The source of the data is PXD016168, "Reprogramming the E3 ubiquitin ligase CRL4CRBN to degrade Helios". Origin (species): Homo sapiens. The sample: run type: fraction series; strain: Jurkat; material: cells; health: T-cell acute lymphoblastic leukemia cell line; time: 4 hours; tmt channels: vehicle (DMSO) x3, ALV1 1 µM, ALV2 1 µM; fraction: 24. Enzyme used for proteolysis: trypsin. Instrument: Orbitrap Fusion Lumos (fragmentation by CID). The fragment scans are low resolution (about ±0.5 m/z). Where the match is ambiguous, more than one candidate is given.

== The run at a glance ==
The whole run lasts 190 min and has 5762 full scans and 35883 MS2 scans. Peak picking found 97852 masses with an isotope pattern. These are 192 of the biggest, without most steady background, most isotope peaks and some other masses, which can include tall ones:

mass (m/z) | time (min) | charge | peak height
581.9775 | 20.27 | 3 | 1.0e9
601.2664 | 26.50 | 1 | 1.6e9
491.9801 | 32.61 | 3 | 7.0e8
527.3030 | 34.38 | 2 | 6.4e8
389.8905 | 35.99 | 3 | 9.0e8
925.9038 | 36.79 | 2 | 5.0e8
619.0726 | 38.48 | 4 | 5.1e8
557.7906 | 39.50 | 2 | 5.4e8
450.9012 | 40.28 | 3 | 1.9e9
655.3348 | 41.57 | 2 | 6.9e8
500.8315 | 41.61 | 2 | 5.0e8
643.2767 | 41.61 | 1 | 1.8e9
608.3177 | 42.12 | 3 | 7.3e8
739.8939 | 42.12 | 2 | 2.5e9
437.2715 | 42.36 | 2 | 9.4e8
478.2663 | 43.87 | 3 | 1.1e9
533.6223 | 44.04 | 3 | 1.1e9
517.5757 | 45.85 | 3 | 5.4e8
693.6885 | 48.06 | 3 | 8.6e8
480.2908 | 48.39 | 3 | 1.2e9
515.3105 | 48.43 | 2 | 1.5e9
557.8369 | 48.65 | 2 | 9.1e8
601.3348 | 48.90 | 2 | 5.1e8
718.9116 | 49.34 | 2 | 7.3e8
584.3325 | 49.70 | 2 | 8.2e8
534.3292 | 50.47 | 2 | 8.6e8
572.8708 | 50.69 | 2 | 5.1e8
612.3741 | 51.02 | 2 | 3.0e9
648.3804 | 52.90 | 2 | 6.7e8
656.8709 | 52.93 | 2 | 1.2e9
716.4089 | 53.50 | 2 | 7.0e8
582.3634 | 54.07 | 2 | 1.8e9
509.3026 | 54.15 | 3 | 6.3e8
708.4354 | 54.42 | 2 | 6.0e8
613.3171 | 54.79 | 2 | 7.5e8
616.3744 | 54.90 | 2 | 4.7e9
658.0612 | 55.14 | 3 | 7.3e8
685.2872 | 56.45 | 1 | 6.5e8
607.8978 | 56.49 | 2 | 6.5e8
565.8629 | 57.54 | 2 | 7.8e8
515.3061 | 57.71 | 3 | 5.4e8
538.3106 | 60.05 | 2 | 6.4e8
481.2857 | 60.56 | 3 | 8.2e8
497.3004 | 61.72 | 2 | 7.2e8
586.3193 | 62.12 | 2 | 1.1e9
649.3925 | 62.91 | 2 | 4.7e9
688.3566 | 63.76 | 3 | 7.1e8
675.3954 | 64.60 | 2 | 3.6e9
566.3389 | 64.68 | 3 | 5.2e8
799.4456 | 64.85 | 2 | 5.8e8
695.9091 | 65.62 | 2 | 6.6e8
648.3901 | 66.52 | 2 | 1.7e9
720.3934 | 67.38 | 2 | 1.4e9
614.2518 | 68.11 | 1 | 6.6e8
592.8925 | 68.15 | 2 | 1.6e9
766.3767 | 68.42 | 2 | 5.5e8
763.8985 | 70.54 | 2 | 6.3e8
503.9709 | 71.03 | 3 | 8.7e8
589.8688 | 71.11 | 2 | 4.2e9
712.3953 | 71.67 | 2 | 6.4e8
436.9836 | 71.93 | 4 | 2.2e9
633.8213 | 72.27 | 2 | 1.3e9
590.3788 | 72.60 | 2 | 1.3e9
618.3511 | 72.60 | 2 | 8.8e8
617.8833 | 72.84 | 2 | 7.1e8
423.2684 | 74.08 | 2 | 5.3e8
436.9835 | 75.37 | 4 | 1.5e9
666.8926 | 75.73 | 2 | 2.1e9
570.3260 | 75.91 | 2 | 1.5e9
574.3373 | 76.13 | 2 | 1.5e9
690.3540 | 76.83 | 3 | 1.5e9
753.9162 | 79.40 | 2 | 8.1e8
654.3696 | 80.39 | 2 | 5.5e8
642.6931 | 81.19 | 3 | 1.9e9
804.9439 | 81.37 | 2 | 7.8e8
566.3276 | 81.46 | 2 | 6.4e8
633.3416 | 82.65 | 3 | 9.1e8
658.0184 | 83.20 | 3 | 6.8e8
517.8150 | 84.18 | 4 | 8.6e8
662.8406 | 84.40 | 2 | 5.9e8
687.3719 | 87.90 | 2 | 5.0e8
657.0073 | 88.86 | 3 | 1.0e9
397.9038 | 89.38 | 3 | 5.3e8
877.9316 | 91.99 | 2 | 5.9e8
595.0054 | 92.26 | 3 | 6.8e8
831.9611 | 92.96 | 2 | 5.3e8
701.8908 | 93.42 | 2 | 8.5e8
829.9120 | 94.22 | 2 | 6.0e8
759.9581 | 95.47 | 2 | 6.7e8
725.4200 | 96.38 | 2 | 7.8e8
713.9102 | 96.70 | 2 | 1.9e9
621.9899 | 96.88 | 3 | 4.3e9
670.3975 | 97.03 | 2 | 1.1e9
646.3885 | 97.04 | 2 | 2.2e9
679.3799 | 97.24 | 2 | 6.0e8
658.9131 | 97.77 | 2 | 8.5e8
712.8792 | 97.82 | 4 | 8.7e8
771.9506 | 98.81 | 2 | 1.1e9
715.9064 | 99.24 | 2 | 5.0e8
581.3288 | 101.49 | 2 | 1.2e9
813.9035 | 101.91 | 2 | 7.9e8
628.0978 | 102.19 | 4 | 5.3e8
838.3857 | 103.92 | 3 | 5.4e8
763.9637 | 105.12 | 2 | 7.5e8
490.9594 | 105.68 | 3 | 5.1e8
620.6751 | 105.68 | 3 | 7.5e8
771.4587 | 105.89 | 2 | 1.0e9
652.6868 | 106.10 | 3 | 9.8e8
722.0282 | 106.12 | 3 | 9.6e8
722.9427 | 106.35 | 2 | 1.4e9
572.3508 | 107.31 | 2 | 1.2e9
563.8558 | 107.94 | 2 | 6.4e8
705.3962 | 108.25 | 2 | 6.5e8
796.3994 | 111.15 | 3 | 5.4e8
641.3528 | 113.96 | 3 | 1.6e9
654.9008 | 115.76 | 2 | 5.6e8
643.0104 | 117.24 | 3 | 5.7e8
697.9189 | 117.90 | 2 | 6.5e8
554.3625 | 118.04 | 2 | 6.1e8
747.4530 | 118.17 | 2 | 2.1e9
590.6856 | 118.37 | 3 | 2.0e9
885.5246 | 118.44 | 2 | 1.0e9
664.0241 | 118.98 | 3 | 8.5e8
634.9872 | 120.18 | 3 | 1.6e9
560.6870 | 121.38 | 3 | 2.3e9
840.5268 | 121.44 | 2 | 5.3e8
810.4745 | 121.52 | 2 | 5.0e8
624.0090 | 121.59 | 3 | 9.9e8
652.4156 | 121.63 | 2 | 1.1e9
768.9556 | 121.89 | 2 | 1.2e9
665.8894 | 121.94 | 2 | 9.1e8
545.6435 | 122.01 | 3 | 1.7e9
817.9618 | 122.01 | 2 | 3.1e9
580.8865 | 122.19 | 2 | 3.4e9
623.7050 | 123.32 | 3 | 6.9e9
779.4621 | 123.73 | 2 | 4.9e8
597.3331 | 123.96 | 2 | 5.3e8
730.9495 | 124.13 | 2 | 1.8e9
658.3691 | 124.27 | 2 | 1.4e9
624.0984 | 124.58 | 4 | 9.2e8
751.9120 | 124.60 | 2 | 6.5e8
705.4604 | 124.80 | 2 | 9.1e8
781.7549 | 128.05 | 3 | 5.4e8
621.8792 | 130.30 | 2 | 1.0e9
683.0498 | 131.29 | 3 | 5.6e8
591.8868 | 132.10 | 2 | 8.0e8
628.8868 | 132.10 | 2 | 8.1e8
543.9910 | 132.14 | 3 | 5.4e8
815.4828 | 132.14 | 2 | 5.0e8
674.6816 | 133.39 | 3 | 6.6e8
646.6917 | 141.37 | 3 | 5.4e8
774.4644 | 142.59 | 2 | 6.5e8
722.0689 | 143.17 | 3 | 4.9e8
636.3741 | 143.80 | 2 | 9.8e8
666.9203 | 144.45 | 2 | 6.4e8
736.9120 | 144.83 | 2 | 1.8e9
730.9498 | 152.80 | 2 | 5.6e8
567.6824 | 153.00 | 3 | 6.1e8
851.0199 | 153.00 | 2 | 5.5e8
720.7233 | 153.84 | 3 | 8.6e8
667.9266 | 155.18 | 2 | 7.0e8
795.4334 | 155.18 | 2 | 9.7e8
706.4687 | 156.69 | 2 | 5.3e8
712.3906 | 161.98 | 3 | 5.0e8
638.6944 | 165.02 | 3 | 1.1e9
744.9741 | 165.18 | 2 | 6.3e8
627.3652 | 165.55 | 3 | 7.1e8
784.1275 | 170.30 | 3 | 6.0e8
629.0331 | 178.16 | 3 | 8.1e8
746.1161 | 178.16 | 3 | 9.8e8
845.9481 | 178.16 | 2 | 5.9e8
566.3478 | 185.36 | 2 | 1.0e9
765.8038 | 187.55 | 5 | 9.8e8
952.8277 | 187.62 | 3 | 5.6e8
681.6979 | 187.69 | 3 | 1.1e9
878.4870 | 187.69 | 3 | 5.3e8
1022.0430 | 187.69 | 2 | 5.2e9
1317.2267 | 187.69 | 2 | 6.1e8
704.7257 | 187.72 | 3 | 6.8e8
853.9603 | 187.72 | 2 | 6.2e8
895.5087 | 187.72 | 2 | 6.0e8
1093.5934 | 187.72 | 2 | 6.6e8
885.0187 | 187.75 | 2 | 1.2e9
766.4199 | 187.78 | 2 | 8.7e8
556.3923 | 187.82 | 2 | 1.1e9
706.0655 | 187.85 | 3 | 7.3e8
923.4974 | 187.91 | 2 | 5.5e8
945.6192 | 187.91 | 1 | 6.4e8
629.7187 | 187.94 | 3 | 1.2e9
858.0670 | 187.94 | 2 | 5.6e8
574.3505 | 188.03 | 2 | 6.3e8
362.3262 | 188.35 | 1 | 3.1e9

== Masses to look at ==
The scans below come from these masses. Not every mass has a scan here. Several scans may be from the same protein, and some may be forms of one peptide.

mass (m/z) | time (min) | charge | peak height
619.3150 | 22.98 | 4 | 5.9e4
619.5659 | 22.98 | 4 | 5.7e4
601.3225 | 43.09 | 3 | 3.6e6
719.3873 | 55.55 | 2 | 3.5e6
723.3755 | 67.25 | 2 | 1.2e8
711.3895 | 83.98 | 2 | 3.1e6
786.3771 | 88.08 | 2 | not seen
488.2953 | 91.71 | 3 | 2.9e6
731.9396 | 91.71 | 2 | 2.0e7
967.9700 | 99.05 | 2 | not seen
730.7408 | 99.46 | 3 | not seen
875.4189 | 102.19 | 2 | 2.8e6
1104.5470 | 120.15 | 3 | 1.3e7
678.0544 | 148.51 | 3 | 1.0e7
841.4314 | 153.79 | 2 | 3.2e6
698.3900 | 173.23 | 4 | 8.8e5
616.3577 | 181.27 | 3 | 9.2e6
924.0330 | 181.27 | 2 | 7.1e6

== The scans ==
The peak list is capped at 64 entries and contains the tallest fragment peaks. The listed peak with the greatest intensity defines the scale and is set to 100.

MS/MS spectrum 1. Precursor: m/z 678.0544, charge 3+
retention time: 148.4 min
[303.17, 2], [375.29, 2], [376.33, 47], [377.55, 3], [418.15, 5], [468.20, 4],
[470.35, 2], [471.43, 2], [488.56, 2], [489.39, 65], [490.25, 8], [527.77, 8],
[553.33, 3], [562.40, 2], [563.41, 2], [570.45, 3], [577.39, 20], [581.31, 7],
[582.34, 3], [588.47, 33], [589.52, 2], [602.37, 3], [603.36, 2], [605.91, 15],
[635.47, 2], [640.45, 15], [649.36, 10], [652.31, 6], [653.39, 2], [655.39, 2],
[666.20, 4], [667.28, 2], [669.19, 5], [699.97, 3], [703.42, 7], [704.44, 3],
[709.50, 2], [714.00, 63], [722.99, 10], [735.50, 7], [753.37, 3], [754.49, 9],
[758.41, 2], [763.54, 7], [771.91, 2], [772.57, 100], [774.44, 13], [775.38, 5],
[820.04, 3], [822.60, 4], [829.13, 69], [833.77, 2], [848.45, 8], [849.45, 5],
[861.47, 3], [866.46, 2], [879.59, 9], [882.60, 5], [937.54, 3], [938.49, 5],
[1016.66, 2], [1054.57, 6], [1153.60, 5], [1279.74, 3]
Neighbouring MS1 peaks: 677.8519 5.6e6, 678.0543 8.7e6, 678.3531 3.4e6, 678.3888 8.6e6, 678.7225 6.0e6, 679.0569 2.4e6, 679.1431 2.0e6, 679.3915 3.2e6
Candidate peptides: {"[+229.1629]-PQEAVQGDVGSFVLK[+229.1629]": "secure, 99%"}
Assignments:
- b13(2+), 772.57
- b14(2+), 829.13
- y2, 489.39
- b12-H2O(2+), 714.00
- y1, 376.33
- y3, 588.47
- b9(2+), 577.39
- b10(2+), 605.91
- b11(2+), 649.36
- b12(2+), 722.99
- y6, 879.59
- b5, 754.49
- y2 iso1, 490.25
- b8(2+), 527.77
- y4, 735.50
- b13-H2O(2+), 763.54
- b8, 1054.57
- b6, 882.60
- b9, 1153.60
- y5, 822.60
- b11-H2O, 1279.74
- y3-H2O, 570.45
- b14-H2O(2+), 820.04
- y3 iso1, 589.52
- b4, 655.39

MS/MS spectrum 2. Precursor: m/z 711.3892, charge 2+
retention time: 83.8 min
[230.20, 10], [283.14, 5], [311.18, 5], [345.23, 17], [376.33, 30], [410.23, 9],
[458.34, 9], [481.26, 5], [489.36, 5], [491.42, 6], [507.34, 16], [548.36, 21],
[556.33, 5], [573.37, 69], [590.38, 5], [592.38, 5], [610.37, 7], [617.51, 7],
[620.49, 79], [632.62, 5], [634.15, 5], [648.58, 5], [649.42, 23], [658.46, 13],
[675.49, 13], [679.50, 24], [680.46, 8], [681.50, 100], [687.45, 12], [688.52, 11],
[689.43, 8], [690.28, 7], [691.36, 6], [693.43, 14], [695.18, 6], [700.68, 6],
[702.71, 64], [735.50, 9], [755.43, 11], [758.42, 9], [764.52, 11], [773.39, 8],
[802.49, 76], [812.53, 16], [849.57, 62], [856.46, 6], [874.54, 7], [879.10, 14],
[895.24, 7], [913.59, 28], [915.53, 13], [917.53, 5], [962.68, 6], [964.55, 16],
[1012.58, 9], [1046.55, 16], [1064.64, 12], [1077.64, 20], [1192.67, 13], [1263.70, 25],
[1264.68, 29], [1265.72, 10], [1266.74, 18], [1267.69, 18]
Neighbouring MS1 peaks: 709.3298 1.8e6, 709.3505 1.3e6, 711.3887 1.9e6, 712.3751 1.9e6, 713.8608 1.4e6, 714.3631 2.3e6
Candidate peptides: {"[+229.1629]-DLDNDLMK[+229.1629]": "secure, 99%"}
Assignments:
- y3, 620.49
- b5, 802.49
- b3, 573.37
- precursor-H2O(2+), 702.71
- y5, 849.57
- y1, 376.33
- y7, 1077.64
- b1, 345.23
- y2, 507.34
- b7, 1046.55
- y6, 964.55
- b6, 915.53
- b4, 687.45
- b2, 458.34
- y4, 735.50
- y2-H2O, 489.36
- b3-NH3, 556.33

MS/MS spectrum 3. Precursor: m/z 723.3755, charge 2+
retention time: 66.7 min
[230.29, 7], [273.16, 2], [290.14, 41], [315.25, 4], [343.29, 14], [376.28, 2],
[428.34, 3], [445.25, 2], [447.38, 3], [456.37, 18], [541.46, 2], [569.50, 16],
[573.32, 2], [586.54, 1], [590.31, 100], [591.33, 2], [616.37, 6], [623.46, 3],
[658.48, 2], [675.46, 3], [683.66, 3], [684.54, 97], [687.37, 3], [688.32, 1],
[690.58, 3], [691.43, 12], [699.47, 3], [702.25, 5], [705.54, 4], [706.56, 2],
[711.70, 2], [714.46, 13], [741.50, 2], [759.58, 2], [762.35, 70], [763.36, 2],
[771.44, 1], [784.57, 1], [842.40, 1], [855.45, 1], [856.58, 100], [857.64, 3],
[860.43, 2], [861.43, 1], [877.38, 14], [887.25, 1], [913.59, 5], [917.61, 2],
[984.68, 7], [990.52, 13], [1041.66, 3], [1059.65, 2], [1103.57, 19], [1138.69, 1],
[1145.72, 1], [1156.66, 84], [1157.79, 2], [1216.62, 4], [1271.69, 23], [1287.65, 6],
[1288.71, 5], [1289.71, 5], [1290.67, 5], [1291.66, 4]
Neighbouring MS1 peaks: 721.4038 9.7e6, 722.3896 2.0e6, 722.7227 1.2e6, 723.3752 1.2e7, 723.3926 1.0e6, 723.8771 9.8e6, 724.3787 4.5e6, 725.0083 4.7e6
Candidate peptides: {"[+229.1629]-LLIDGDGAGDDR": "secure, 99%"}
Assignments:
- b6, 856.58
- y6, 590.31
- b4, 684.54
- b10, 1156.66
- y8, 762.35
- y2, 290.14
- b11, 1271.69
- y11, 1103.57
- b2, 456.37
- b3, 569.50
- y9, 877.38
- b1, 343.29
- precursor-H2O(2+), 714.46
- y10, 990.52
- b8, 984.68
- b7, 913.59
- a1, 315.25
- a2, 428.34
- b6 iso1, 857.64
- b9, 1041.66
- y7-H2O, 687.37
- b5, 741.50
- y2-NH3, 273.16
- y6 iso1, 591.33
- y6-NH3, 573.32
- b10 iso1, 1157.79
- a3, 541.46
- y8 iso1, 763.36
- b10-H2O, 1138.69

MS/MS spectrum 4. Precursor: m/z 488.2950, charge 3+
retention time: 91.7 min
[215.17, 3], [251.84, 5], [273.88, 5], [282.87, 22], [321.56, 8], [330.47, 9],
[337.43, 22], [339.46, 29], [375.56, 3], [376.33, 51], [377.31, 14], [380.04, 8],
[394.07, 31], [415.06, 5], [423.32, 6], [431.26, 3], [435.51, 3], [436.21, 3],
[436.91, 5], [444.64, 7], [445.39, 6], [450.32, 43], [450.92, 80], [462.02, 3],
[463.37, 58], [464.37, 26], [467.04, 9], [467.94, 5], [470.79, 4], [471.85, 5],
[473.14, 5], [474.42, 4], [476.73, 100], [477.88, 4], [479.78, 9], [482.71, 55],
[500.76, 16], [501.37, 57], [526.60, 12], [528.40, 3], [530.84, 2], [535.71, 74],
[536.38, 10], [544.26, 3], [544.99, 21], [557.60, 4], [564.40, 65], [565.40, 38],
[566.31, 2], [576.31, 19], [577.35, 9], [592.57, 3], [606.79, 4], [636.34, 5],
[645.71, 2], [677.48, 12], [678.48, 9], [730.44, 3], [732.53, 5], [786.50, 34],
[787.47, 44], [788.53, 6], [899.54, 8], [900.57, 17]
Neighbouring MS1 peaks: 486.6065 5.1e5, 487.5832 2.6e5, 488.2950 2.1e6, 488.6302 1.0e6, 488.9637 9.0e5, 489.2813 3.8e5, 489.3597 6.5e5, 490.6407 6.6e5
Candidate peptides: {"[+229.1629]-TNMPIITSK[+229.1629]": "secure, 99%"}
Assignments:
- y3, 564.40
- y2, 463.37
- precursor-H2O(3+), 482.71
- y1, 376.33
- b6(2+), 450.32
- b5, 786.50
- b5(2+), 394.07
- y4(2+), 339.46
- b4(2+), 337.43
- y3(2+), 282.87
- b3, 576.31
- b7(2+) or y7-H2O(2+), 500.76
- y1 iso1, 377.31
- y4, 677.48
- y4-H2O(2+), 330.47
- b3 iso1, 577.35
- b6, 899.54

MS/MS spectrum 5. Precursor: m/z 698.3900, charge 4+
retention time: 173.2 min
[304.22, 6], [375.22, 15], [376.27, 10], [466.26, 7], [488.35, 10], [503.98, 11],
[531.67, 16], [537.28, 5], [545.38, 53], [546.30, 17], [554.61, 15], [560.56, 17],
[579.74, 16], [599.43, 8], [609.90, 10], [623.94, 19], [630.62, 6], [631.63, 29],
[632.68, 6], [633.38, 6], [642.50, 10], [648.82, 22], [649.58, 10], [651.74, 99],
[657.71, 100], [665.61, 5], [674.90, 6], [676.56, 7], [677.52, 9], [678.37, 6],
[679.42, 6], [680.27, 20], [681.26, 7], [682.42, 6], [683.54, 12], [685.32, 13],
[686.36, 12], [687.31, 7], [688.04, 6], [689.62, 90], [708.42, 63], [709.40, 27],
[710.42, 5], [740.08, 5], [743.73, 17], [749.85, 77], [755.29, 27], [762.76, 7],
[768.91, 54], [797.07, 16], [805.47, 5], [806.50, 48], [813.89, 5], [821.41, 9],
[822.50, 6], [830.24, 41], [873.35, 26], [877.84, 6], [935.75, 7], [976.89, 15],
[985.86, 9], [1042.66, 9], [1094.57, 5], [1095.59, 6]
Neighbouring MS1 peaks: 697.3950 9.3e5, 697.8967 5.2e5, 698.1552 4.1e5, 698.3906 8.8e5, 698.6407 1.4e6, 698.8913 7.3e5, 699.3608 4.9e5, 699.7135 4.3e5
Candidate peptides: {"[+229.1629]-VPSPHLSHLVVLTSGDTLYGLAER": "secure, 99%"}
Assignments:
- b17(3+), 657.71
- b19(3+), 749.85
- y6, 708.42
- b20(3+), 768.91
- y5, 545.38
- b21(3+), 806.50
- b22(3+), 830.24
- b12(2+), 755.29
- y6 iso1, 709.40
- b10(2+), 648.82
- b16(3+), 623.94
- y5 iso1, 546.30
- y3, 375.22
- b12(3+), 503.98
- y4, 488.35
- y7, 821.41
- b17(2+), 985.86
- b9(2+), 599.43
- y2, 304.22
- b15(2+), 877.84
- y7 iso1, 822.50
- y10, 1094.57
- b13(2+), 805.47

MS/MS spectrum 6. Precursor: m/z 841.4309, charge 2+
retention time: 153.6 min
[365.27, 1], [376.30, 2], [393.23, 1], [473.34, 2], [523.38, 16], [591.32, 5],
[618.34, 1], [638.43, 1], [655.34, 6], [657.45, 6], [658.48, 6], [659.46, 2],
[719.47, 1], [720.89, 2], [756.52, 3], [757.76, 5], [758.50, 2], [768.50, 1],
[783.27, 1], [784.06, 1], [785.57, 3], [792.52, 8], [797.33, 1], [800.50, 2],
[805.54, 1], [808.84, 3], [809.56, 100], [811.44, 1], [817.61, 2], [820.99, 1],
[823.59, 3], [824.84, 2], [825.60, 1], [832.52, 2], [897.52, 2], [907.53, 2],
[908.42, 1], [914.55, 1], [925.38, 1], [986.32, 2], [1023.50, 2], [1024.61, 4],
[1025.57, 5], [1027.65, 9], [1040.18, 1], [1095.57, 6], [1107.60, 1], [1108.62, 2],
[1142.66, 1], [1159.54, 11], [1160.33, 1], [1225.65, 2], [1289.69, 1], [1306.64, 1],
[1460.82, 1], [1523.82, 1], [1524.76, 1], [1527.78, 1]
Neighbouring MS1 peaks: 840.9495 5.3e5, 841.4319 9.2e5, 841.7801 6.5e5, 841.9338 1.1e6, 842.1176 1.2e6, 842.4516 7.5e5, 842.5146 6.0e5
Candidate peptides: {"[+229.1629]-YM[+15.9949]DIEFDFK[+229.1629]": "secure, 99%"}
Assignments:
- y2, 523.38
- b7, 1159.54
- y6, 1027.65
- b3, 655.34
- y4, 785.57
- precursor-H2O(2+), 832.52
- y1, 376.30
- y3, 638.43
- b8, 1306.64

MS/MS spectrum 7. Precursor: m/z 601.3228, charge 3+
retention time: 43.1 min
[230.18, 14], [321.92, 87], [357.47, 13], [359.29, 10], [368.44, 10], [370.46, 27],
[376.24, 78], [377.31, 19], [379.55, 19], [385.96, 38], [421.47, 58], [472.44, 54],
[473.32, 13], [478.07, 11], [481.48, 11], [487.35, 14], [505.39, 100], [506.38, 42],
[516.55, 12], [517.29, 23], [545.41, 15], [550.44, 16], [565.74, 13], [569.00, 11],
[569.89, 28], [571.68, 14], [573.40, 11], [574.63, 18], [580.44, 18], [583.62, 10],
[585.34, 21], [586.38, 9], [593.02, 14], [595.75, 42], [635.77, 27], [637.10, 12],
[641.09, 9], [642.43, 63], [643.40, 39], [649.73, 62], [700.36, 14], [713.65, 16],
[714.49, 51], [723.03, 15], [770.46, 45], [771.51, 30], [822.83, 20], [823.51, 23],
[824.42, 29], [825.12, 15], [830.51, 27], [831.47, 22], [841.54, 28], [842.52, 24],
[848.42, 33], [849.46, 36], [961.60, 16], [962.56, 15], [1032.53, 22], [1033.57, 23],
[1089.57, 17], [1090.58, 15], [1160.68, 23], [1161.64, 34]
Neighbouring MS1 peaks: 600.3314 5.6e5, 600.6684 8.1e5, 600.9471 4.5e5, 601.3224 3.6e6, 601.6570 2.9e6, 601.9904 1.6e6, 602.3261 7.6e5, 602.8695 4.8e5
Candidate peptides: {"[+229.1629]-EIEC[+57.0215]SIAGAHEK[+229.1629]": "secure, 99%"}
Assignments:
- y2, 505.39
- y3(2+), 321.92
- y1, 376.24
- y3, 642.43
- b10(2+), 649.73
- y6(2+), 421.47
- b2 or b6-H2O(2+), 472.44
- y5, 770.46
- y2 iso1, 506.38
- precursor-H2O(3+), 595.75
- y5(2+), 385.96
- b5, 848.42
- y6, 841.54
- b5-H2O, 830.51
- b9, 1160.68
- y6-H2O, 823.51
- b7, 1032.53
- y1 iso1, 377.31
- b8, 1089.57
- b6, 961.60
- b8(2+), 545.41
- y2-H2O, 487.35
- y4(2+), 357.47
- y7(2+), 478.07
- a3, 573.40
- b6(2+), 481.48
- b1, 359.29

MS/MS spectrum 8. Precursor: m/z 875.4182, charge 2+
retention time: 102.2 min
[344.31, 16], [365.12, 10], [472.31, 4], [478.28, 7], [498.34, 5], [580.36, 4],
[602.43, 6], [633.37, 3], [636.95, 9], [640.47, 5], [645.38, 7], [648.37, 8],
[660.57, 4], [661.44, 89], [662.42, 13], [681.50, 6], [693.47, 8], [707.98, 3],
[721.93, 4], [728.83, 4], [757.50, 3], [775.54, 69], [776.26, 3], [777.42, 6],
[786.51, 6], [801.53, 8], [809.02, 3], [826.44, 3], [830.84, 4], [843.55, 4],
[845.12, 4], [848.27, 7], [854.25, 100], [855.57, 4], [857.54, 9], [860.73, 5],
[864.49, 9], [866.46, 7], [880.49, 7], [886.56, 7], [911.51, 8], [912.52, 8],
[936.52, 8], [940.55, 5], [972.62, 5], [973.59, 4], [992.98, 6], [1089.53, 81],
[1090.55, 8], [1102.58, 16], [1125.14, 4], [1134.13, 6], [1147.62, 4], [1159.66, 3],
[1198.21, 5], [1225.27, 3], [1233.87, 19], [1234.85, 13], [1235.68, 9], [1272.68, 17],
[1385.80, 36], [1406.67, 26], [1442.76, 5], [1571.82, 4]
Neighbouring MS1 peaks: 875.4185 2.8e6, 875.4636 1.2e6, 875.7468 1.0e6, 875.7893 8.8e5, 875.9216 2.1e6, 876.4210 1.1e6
Candidate peptides: {"[+229.1629]-NPGYPQSEGLLGEC[+57.0215]": "secure, 99%"}
Assignments:
- b4, 661.44
- y10, 1089.53
- b11, 1385.80
- y13, 1406.67
- b10, 1272.68
- b1, 344.31
- b8, 1102.58
- b4 iso1, 662.42
- y3, 365.12
- y8, 864.49
- y10 iso1, 1090.55
- y6, 648.37
- y4, 478.28
- b6, 886.56
- precursor-H2O(2+), 866.46
- y7, 777.42
- b3, 498.34
- b12, 1442.76
- b7, 973.59
- b13, 1571.82
- b9, 1159.66
- a4, 633.37

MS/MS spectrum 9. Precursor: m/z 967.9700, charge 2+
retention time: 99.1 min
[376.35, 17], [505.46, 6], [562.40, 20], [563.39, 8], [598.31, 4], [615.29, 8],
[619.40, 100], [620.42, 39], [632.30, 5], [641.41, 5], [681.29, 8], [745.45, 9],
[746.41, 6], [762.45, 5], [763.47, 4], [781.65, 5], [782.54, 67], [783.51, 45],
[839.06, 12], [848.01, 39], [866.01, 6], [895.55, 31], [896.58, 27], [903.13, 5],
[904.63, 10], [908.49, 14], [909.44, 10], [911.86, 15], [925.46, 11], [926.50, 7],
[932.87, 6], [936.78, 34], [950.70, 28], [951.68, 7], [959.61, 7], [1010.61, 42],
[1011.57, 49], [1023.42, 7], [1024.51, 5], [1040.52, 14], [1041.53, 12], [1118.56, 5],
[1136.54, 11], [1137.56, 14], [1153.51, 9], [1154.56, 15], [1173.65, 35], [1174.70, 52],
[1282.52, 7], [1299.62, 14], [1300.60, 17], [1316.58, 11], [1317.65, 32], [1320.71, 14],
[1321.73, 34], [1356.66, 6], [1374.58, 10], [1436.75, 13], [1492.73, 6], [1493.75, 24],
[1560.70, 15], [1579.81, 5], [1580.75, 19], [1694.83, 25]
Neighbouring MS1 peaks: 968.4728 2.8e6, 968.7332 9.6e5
Candidate peptides: {"IQNSGDFYDLYGGEK[+229.1629]": "secure, 99%"}
Assignments:
- y4, 619.40
- y5, 782.54
- y7, 1010.61
- y4 iso1, 620.42
- y8, 1173.65
- y6, 895.55
- y3, 562.40
- y1, 376.35
- b9, 1040.52
- y9, 1320.71
- b8-NH3, 908.49
- b11-NH3, 1299.62
- b11, 1316.58
- b10-NH3, 1136.54
- b8, 925.46
- b8-NH3 iso1, 909.44
- b7-NH3, 745.45
- b10, 1153.51
- y3 iso1, 563.39
- b6, 615.29
- b9-NH3, 1023.42
- b8 iso1, 926.50
- y11, 1492.73
- y2, 505.46
- b7-NH3 iso1, 746.41
- b12-NH3, 1356.66
- b7, 762.45
- y12, 1579.81
- b9-NH3 iso1, 1024.51
- y12-H2O(2+), 781.65
- b6-NH3, 598.31

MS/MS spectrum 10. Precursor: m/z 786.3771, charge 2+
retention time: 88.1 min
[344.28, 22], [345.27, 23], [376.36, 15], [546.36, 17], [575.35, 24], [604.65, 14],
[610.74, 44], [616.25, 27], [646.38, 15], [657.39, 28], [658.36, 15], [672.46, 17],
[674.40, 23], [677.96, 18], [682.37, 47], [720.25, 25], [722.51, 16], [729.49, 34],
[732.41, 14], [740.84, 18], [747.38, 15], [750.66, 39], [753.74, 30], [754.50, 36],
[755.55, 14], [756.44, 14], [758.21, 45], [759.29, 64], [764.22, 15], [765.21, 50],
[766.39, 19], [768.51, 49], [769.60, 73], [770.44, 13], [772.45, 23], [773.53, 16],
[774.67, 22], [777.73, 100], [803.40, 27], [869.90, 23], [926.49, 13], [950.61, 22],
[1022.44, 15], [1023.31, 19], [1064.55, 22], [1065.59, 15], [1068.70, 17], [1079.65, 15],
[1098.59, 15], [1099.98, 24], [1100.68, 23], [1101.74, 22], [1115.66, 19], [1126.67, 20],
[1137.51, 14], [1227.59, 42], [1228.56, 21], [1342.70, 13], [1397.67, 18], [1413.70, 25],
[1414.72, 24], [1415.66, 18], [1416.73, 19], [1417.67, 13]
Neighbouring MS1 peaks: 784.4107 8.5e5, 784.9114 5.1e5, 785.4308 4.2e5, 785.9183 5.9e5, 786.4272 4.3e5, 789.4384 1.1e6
Candidate peptides: {"[+229.1629]-NC[+57.0215]AVEFNFGQ[+0.9840]R": "favoured, 65%", "[+229.1629]-NC[+57.0215]AVEFN[+0.9840]FGQR": "outside chance, 30%"}
Assignments, taking the likeliest candidate:
- precursor-H2O(2+), 777.73
- y6, 769.60
- b4-NH3, 657.39
- b5, 803.40
- b3, 575.35
- b4, 674.40
- b1, 344.28
- b7, 1064.55
- b6, 950.61
- b10, 1397.67
- y9, 1068.70
- b4-NH3 iso1, 658.36
- b7 iso1, 1065.59
- a4, 646.38
- y6 iso1, 770.44

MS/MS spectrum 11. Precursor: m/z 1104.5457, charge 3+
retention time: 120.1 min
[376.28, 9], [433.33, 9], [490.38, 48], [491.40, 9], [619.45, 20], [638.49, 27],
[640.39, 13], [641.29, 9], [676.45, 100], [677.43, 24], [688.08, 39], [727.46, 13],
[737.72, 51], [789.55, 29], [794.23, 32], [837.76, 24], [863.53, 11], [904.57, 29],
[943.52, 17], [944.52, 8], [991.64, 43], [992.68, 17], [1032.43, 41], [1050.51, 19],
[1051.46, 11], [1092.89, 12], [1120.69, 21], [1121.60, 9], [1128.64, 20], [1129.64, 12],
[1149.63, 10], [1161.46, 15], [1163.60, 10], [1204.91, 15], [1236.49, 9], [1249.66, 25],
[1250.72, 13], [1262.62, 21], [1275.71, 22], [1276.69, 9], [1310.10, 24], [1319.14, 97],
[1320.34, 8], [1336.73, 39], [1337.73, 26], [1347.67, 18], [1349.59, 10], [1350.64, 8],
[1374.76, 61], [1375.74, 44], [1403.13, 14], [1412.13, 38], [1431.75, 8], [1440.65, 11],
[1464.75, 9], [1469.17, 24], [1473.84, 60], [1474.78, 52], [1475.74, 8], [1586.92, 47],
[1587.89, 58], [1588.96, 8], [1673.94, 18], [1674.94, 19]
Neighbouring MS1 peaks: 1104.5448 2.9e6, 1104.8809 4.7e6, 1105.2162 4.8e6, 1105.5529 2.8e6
Candidate peptides: {"[+229.1629]-PNQASSEGQFVVLSSSQSEESDLGEGGK[+229.1629]": "secure, 99%"}
Assignments:
- y5, 676.45
- b11, 1374.76
- b12, 1473.84
- b12 iso1, 1474.78
- y3, 490.38
- b13, 1586.92
- b11 iso1, 1375.74
- y8, 991.64
- b18(2+), 1032.43
- y11, 1336.73
- b11(2+), 688.08
- b25(2+), 1412.13
- b13(2+), 794.23
- y6, 789.55
- y7, 904.57
- b10(2+), 638.49
- y11 iso1, 1337.73
- y10, 1249.66
- y5 iso1, 677.43
- b14(2+), 837.76
- b27(2+), 1469.17
- b10, 1275.71
- y9, 1120.69
- y4, 619.45
- b9, 1128.64
- b14 iso1, 1674.94
- b14, 1673.94
- b7, 943.52
- y8 iso1, 992.68
- b21(2+), 1204.91
- b20(2+), 1161.46
- b4, 640.39
- y10 iso1, 1250.72
- b5, 727.46
- y19(2+), 1092.89
- b9 iso1, 1129.64
- b26(2+), 1440.65
- y15(2+), 863.53
- y12, 1464.75
- y2, 433.33
- y1, 376.28
- y9 iso1, 1121.60
- y3 iso1, 491.40
- b10 iso1, 1276.69
- b7 iso1, 944.52

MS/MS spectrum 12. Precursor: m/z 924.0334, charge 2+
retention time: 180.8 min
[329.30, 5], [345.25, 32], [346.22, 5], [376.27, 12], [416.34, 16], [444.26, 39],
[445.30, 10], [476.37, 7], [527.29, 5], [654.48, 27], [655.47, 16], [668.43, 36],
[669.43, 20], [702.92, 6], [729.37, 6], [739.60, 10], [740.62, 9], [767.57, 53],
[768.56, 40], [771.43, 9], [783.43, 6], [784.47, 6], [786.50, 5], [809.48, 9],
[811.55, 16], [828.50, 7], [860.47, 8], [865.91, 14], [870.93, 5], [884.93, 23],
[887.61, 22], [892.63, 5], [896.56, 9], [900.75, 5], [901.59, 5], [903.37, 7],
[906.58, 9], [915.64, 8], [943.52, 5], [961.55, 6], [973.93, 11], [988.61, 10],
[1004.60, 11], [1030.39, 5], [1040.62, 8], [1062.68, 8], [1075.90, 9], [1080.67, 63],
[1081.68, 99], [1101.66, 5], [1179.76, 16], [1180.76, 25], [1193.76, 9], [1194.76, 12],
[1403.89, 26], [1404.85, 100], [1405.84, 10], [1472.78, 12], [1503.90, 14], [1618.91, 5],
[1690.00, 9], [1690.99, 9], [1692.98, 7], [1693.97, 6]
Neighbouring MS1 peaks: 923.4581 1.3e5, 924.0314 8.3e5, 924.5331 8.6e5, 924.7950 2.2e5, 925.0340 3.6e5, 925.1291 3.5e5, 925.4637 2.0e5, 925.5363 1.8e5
Candidate peptides: {"[+229.1629]-DVPLLPSLDYEK[+229.1629]": "secure, 99%"}
Assignments:
- y7, 1080.67
- b5, 767.57
- b2, 444.26
- y3, 668.43
- b1, 345.25
- b4, 654.48
- y10, 1403.89
- y3 iso1, 669.43
- b9, 1179.76
- a2, 416.34
- y1, 376.27
- b2 iso1, 445.30
- a5, 739.60
- y5, 896.56
- y8, 1193.76
- y7-H2O, 1062.68
- y4, 783.43

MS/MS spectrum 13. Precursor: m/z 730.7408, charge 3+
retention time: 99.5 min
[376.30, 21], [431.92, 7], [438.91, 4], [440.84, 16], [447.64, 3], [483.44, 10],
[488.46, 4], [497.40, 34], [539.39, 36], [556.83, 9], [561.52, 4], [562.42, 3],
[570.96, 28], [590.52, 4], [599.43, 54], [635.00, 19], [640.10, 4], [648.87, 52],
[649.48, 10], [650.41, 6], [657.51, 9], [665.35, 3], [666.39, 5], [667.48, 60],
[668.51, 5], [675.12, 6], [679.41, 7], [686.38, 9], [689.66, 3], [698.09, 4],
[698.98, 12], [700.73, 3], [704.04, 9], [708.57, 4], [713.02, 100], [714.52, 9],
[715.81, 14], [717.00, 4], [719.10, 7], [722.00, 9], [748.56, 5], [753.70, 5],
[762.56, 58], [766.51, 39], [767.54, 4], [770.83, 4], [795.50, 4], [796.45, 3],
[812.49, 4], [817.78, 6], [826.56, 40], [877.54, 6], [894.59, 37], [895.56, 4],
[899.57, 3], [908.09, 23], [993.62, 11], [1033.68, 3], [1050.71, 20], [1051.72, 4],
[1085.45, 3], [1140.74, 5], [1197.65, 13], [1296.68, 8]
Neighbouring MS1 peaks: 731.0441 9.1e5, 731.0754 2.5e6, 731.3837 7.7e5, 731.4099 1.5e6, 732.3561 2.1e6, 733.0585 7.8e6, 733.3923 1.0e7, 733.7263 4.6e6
Candidate peptides: {"[+229.1629]-QSPHSNLFGVQVQYK[+229.1629]": "secure, 99%"}
Assignments:
- y10(2+) or b11(2+), 713.02
- y3, 667.48
- b12(2+), 762.56
- y8(2+) or b9(2+), 599.43
- b10(2+), 648.87
- b13(2+), 826.56
- y4, 766.51
- y5, 894.59
- y2, 539.39
- b7(2+), 497.40
- b8(2+), 570.96
- b14(2+) or y14-H2O(2+), 908.09
- y1, 376.30
- y7, 1050.71
- b6(2+), 440.84
- b9 or y8, 1197.65
- y6 or b7, 993.62
- b11-H2O(2+) or y10-H2O(2+), 704.04
- b10, 1296.68
- b4, 679.41
- y5-NH3, 877.54
- y3 iso1, 668.51
- b8, 1140.74
- y7 iso1, 1051.72
- y5 iso1, 895.56
- y4 iso1, 767.54
- y7-NH3, 1033.68

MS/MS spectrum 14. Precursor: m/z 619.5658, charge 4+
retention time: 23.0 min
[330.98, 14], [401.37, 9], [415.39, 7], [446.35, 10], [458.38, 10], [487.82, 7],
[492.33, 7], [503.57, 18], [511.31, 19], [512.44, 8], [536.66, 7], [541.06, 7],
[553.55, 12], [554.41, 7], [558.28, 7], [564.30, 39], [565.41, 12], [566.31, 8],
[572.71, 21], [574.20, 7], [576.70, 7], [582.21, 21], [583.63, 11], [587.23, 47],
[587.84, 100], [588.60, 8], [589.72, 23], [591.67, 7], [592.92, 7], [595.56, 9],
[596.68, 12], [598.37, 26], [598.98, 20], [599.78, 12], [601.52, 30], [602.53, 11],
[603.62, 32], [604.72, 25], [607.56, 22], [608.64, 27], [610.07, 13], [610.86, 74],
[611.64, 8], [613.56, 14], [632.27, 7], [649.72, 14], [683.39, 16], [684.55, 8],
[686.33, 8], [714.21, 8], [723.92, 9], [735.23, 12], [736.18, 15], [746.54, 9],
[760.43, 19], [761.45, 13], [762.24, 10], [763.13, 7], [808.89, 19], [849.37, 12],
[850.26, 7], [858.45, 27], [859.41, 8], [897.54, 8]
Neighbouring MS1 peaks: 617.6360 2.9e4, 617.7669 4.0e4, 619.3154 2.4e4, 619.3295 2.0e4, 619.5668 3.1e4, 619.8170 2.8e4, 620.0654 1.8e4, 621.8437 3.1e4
Candidate peptides: {"[+229.1629]-NGYPVVEDQHTPPQTAQHAR as its M+1 isotope": "secure, 98%"}
Assignments:
- b3, 564.30
- y5, 582.21
- y4, 511.31
- b5, 760.43
- y6, 683.39
- b3 iso1, 565.41
- y4 iso1, 512.44
- y6 iso1, 684.55

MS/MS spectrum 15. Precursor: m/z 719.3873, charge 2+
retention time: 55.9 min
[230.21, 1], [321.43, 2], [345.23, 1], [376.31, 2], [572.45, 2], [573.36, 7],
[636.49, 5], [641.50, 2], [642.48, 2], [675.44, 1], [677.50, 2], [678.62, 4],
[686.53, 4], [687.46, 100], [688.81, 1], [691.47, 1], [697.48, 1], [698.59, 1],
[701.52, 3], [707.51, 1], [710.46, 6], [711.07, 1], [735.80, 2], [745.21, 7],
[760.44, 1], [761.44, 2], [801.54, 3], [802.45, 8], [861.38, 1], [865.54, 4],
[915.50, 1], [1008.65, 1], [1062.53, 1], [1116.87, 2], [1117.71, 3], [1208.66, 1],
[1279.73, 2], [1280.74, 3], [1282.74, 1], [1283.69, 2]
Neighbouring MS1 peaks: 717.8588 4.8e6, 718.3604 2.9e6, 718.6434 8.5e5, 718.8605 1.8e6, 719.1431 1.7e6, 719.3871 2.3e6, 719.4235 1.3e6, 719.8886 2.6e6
Against scan 2, this peptide measures about 16.00 Da heavier. The peaks in common include that scan's b3, b4, b5, b6 and y1. Moved by the same mass: scan 2's b7 to 1062.53, y3 to 636.49, y5 to 865.54.
Candidate peptides: {"[+229.1629]-DLDNDLM[+15.9949]K[+229.1629]": "secure, 99%"}
Assignments:
- b4, 687.46
- b5, 802.45
- b3, 573.36
- precursor-H2O(2+), 710.46
- y3, 636.49
- y5, 865.54
- y1, 376.31
- b6, 915.50
- b7, 1062.53

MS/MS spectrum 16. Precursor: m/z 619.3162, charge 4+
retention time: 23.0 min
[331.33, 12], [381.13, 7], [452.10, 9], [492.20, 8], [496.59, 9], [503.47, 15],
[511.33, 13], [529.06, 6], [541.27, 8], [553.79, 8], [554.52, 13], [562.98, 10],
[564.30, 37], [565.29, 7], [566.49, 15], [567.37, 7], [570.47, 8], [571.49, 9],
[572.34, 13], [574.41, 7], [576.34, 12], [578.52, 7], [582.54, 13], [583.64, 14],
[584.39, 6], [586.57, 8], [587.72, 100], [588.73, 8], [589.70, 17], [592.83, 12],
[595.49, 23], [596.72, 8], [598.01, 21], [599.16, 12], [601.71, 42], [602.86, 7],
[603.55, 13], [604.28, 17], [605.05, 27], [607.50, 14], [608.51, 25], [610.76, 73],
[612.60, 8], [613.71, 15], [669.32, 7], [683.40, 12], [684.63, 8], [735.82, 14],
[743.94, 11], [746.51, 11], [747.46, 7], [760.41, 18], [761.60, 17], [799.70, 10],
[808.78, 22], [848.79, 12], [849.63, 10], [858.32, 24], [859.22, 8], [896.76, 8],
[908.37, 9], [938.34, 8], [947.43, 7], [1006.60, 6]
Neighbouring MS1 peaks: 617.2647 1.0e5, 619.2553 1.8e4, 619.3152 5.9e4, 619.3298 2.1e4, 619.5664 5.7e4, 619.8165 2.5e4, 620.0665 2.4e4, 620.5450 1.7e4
Candidate peptides: {"[+229.1629]-NGYPVVEDQHTPPQTAQHAR": "secure, 99%"}
Assignments:
- b3, 564.30
- y15(2+), 858.32
- y14(2+), 808.78
- b5, 760.41
- y9(2+), 503.47
- y4, 511.33
- y6, 683.40
- y13(2+) or b18(3+), 743.94
- y8, 908.37
- b14(2+), 896.76
- y10(2+), 553.79

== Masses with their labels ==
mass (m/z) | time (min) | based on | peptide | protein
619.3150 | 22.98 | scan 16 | [+229.1629]-NGYPVVEDQHTPPQTAQHAR | ARMC9
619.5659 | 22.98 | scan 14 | [+229.1629]-NGYPVVEDQHTPPQTAQHAR as its M+1 isotope | ARMC9
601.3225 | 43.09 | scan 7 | [+229.1629]-EIEC[+57.0215]SIAGAHEK[+229.1629] | THOC7
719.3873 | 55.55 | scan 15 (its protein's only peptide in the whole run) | [+229.1629]-DLDNDLM[+15.9949]K[+229.1629] | IFT43 (rests on one peptide)
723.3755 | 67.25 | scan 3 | [+229.1629]-LLIDGDGAGDDR | THOC7
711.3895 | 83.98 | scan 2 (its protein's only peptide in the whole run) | [+229.1629]-DLDNDLMK[+229.1629] | IFT43 (rests on one peptide)
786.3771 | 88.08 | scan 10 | [+229.1629]-NC[+57.0215]AVEFNFGQ[+0.9840]R (site uncertain) | HNRNPUL1
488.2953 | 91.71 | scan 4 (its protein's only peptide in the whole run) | [+229.1629]-TNMPIITSK[+229.1629] | TSEN2 (rests on one peptide)
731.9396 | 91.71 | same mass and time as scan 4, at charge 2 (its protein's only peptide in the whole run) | [+229.1629]-TNMPIITSK[+229.1629] | TSEN2 (rests on one peptide)
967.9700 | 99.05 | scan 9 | IQNSGDFYDLYGGEK[+229.1629] | PTPN6
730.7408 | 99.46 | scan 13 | [+229.1629]-QSPHSNLFGVQVQYK[+229.1629] | ORC4
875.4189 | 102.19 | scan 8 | [+229.1629]-NPGYPQSEGLLGEC[+57.0215] | SH3GL1
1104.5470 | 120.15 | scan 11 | [+229.1629]-PNQASSEGQFVVLSSSQSEESDLGEGGK[+229.1629] | APPL1
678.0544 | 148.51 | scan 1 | [+229.1629]-PQEAVQGDVGSFVLK[+229.1629] | ILVBL
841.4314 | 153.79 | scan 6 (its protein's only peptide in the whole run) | [+229.1629]-YM[+15.9949]DIEFDFK[+229.1629] | MYO1B (or a close relative) (rests on one peptide)
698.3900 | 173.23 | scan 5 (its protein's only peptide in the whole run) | [+229.1629]-VPSPHLSHLVVLTSGDTLYGLAER | VPS50 (rests on one peptide)
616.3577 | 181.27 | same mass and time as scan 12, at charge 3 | [+229.1629]-DVPLLPSLDYEK[+229.1629] | ARMC9
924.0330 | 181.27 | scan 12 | [+229.1629]-DVPLLPSLDYEK[+229.1629] | ARMC9

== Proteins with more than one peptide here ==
- Scans 3 and 7: 2 peptides of THO complex subunit 7 (THOC7, Q6I9Y2). These scans cover residues 14-25 and 87-98 of its 204 residues.
- Scans 12, 14 and 16: 2 peptides of LisH domain-containing protein ARMC9 (ARMC9, Q7Z3E5). These scans cover residues 309-320 and 661-680 of its 818 residues.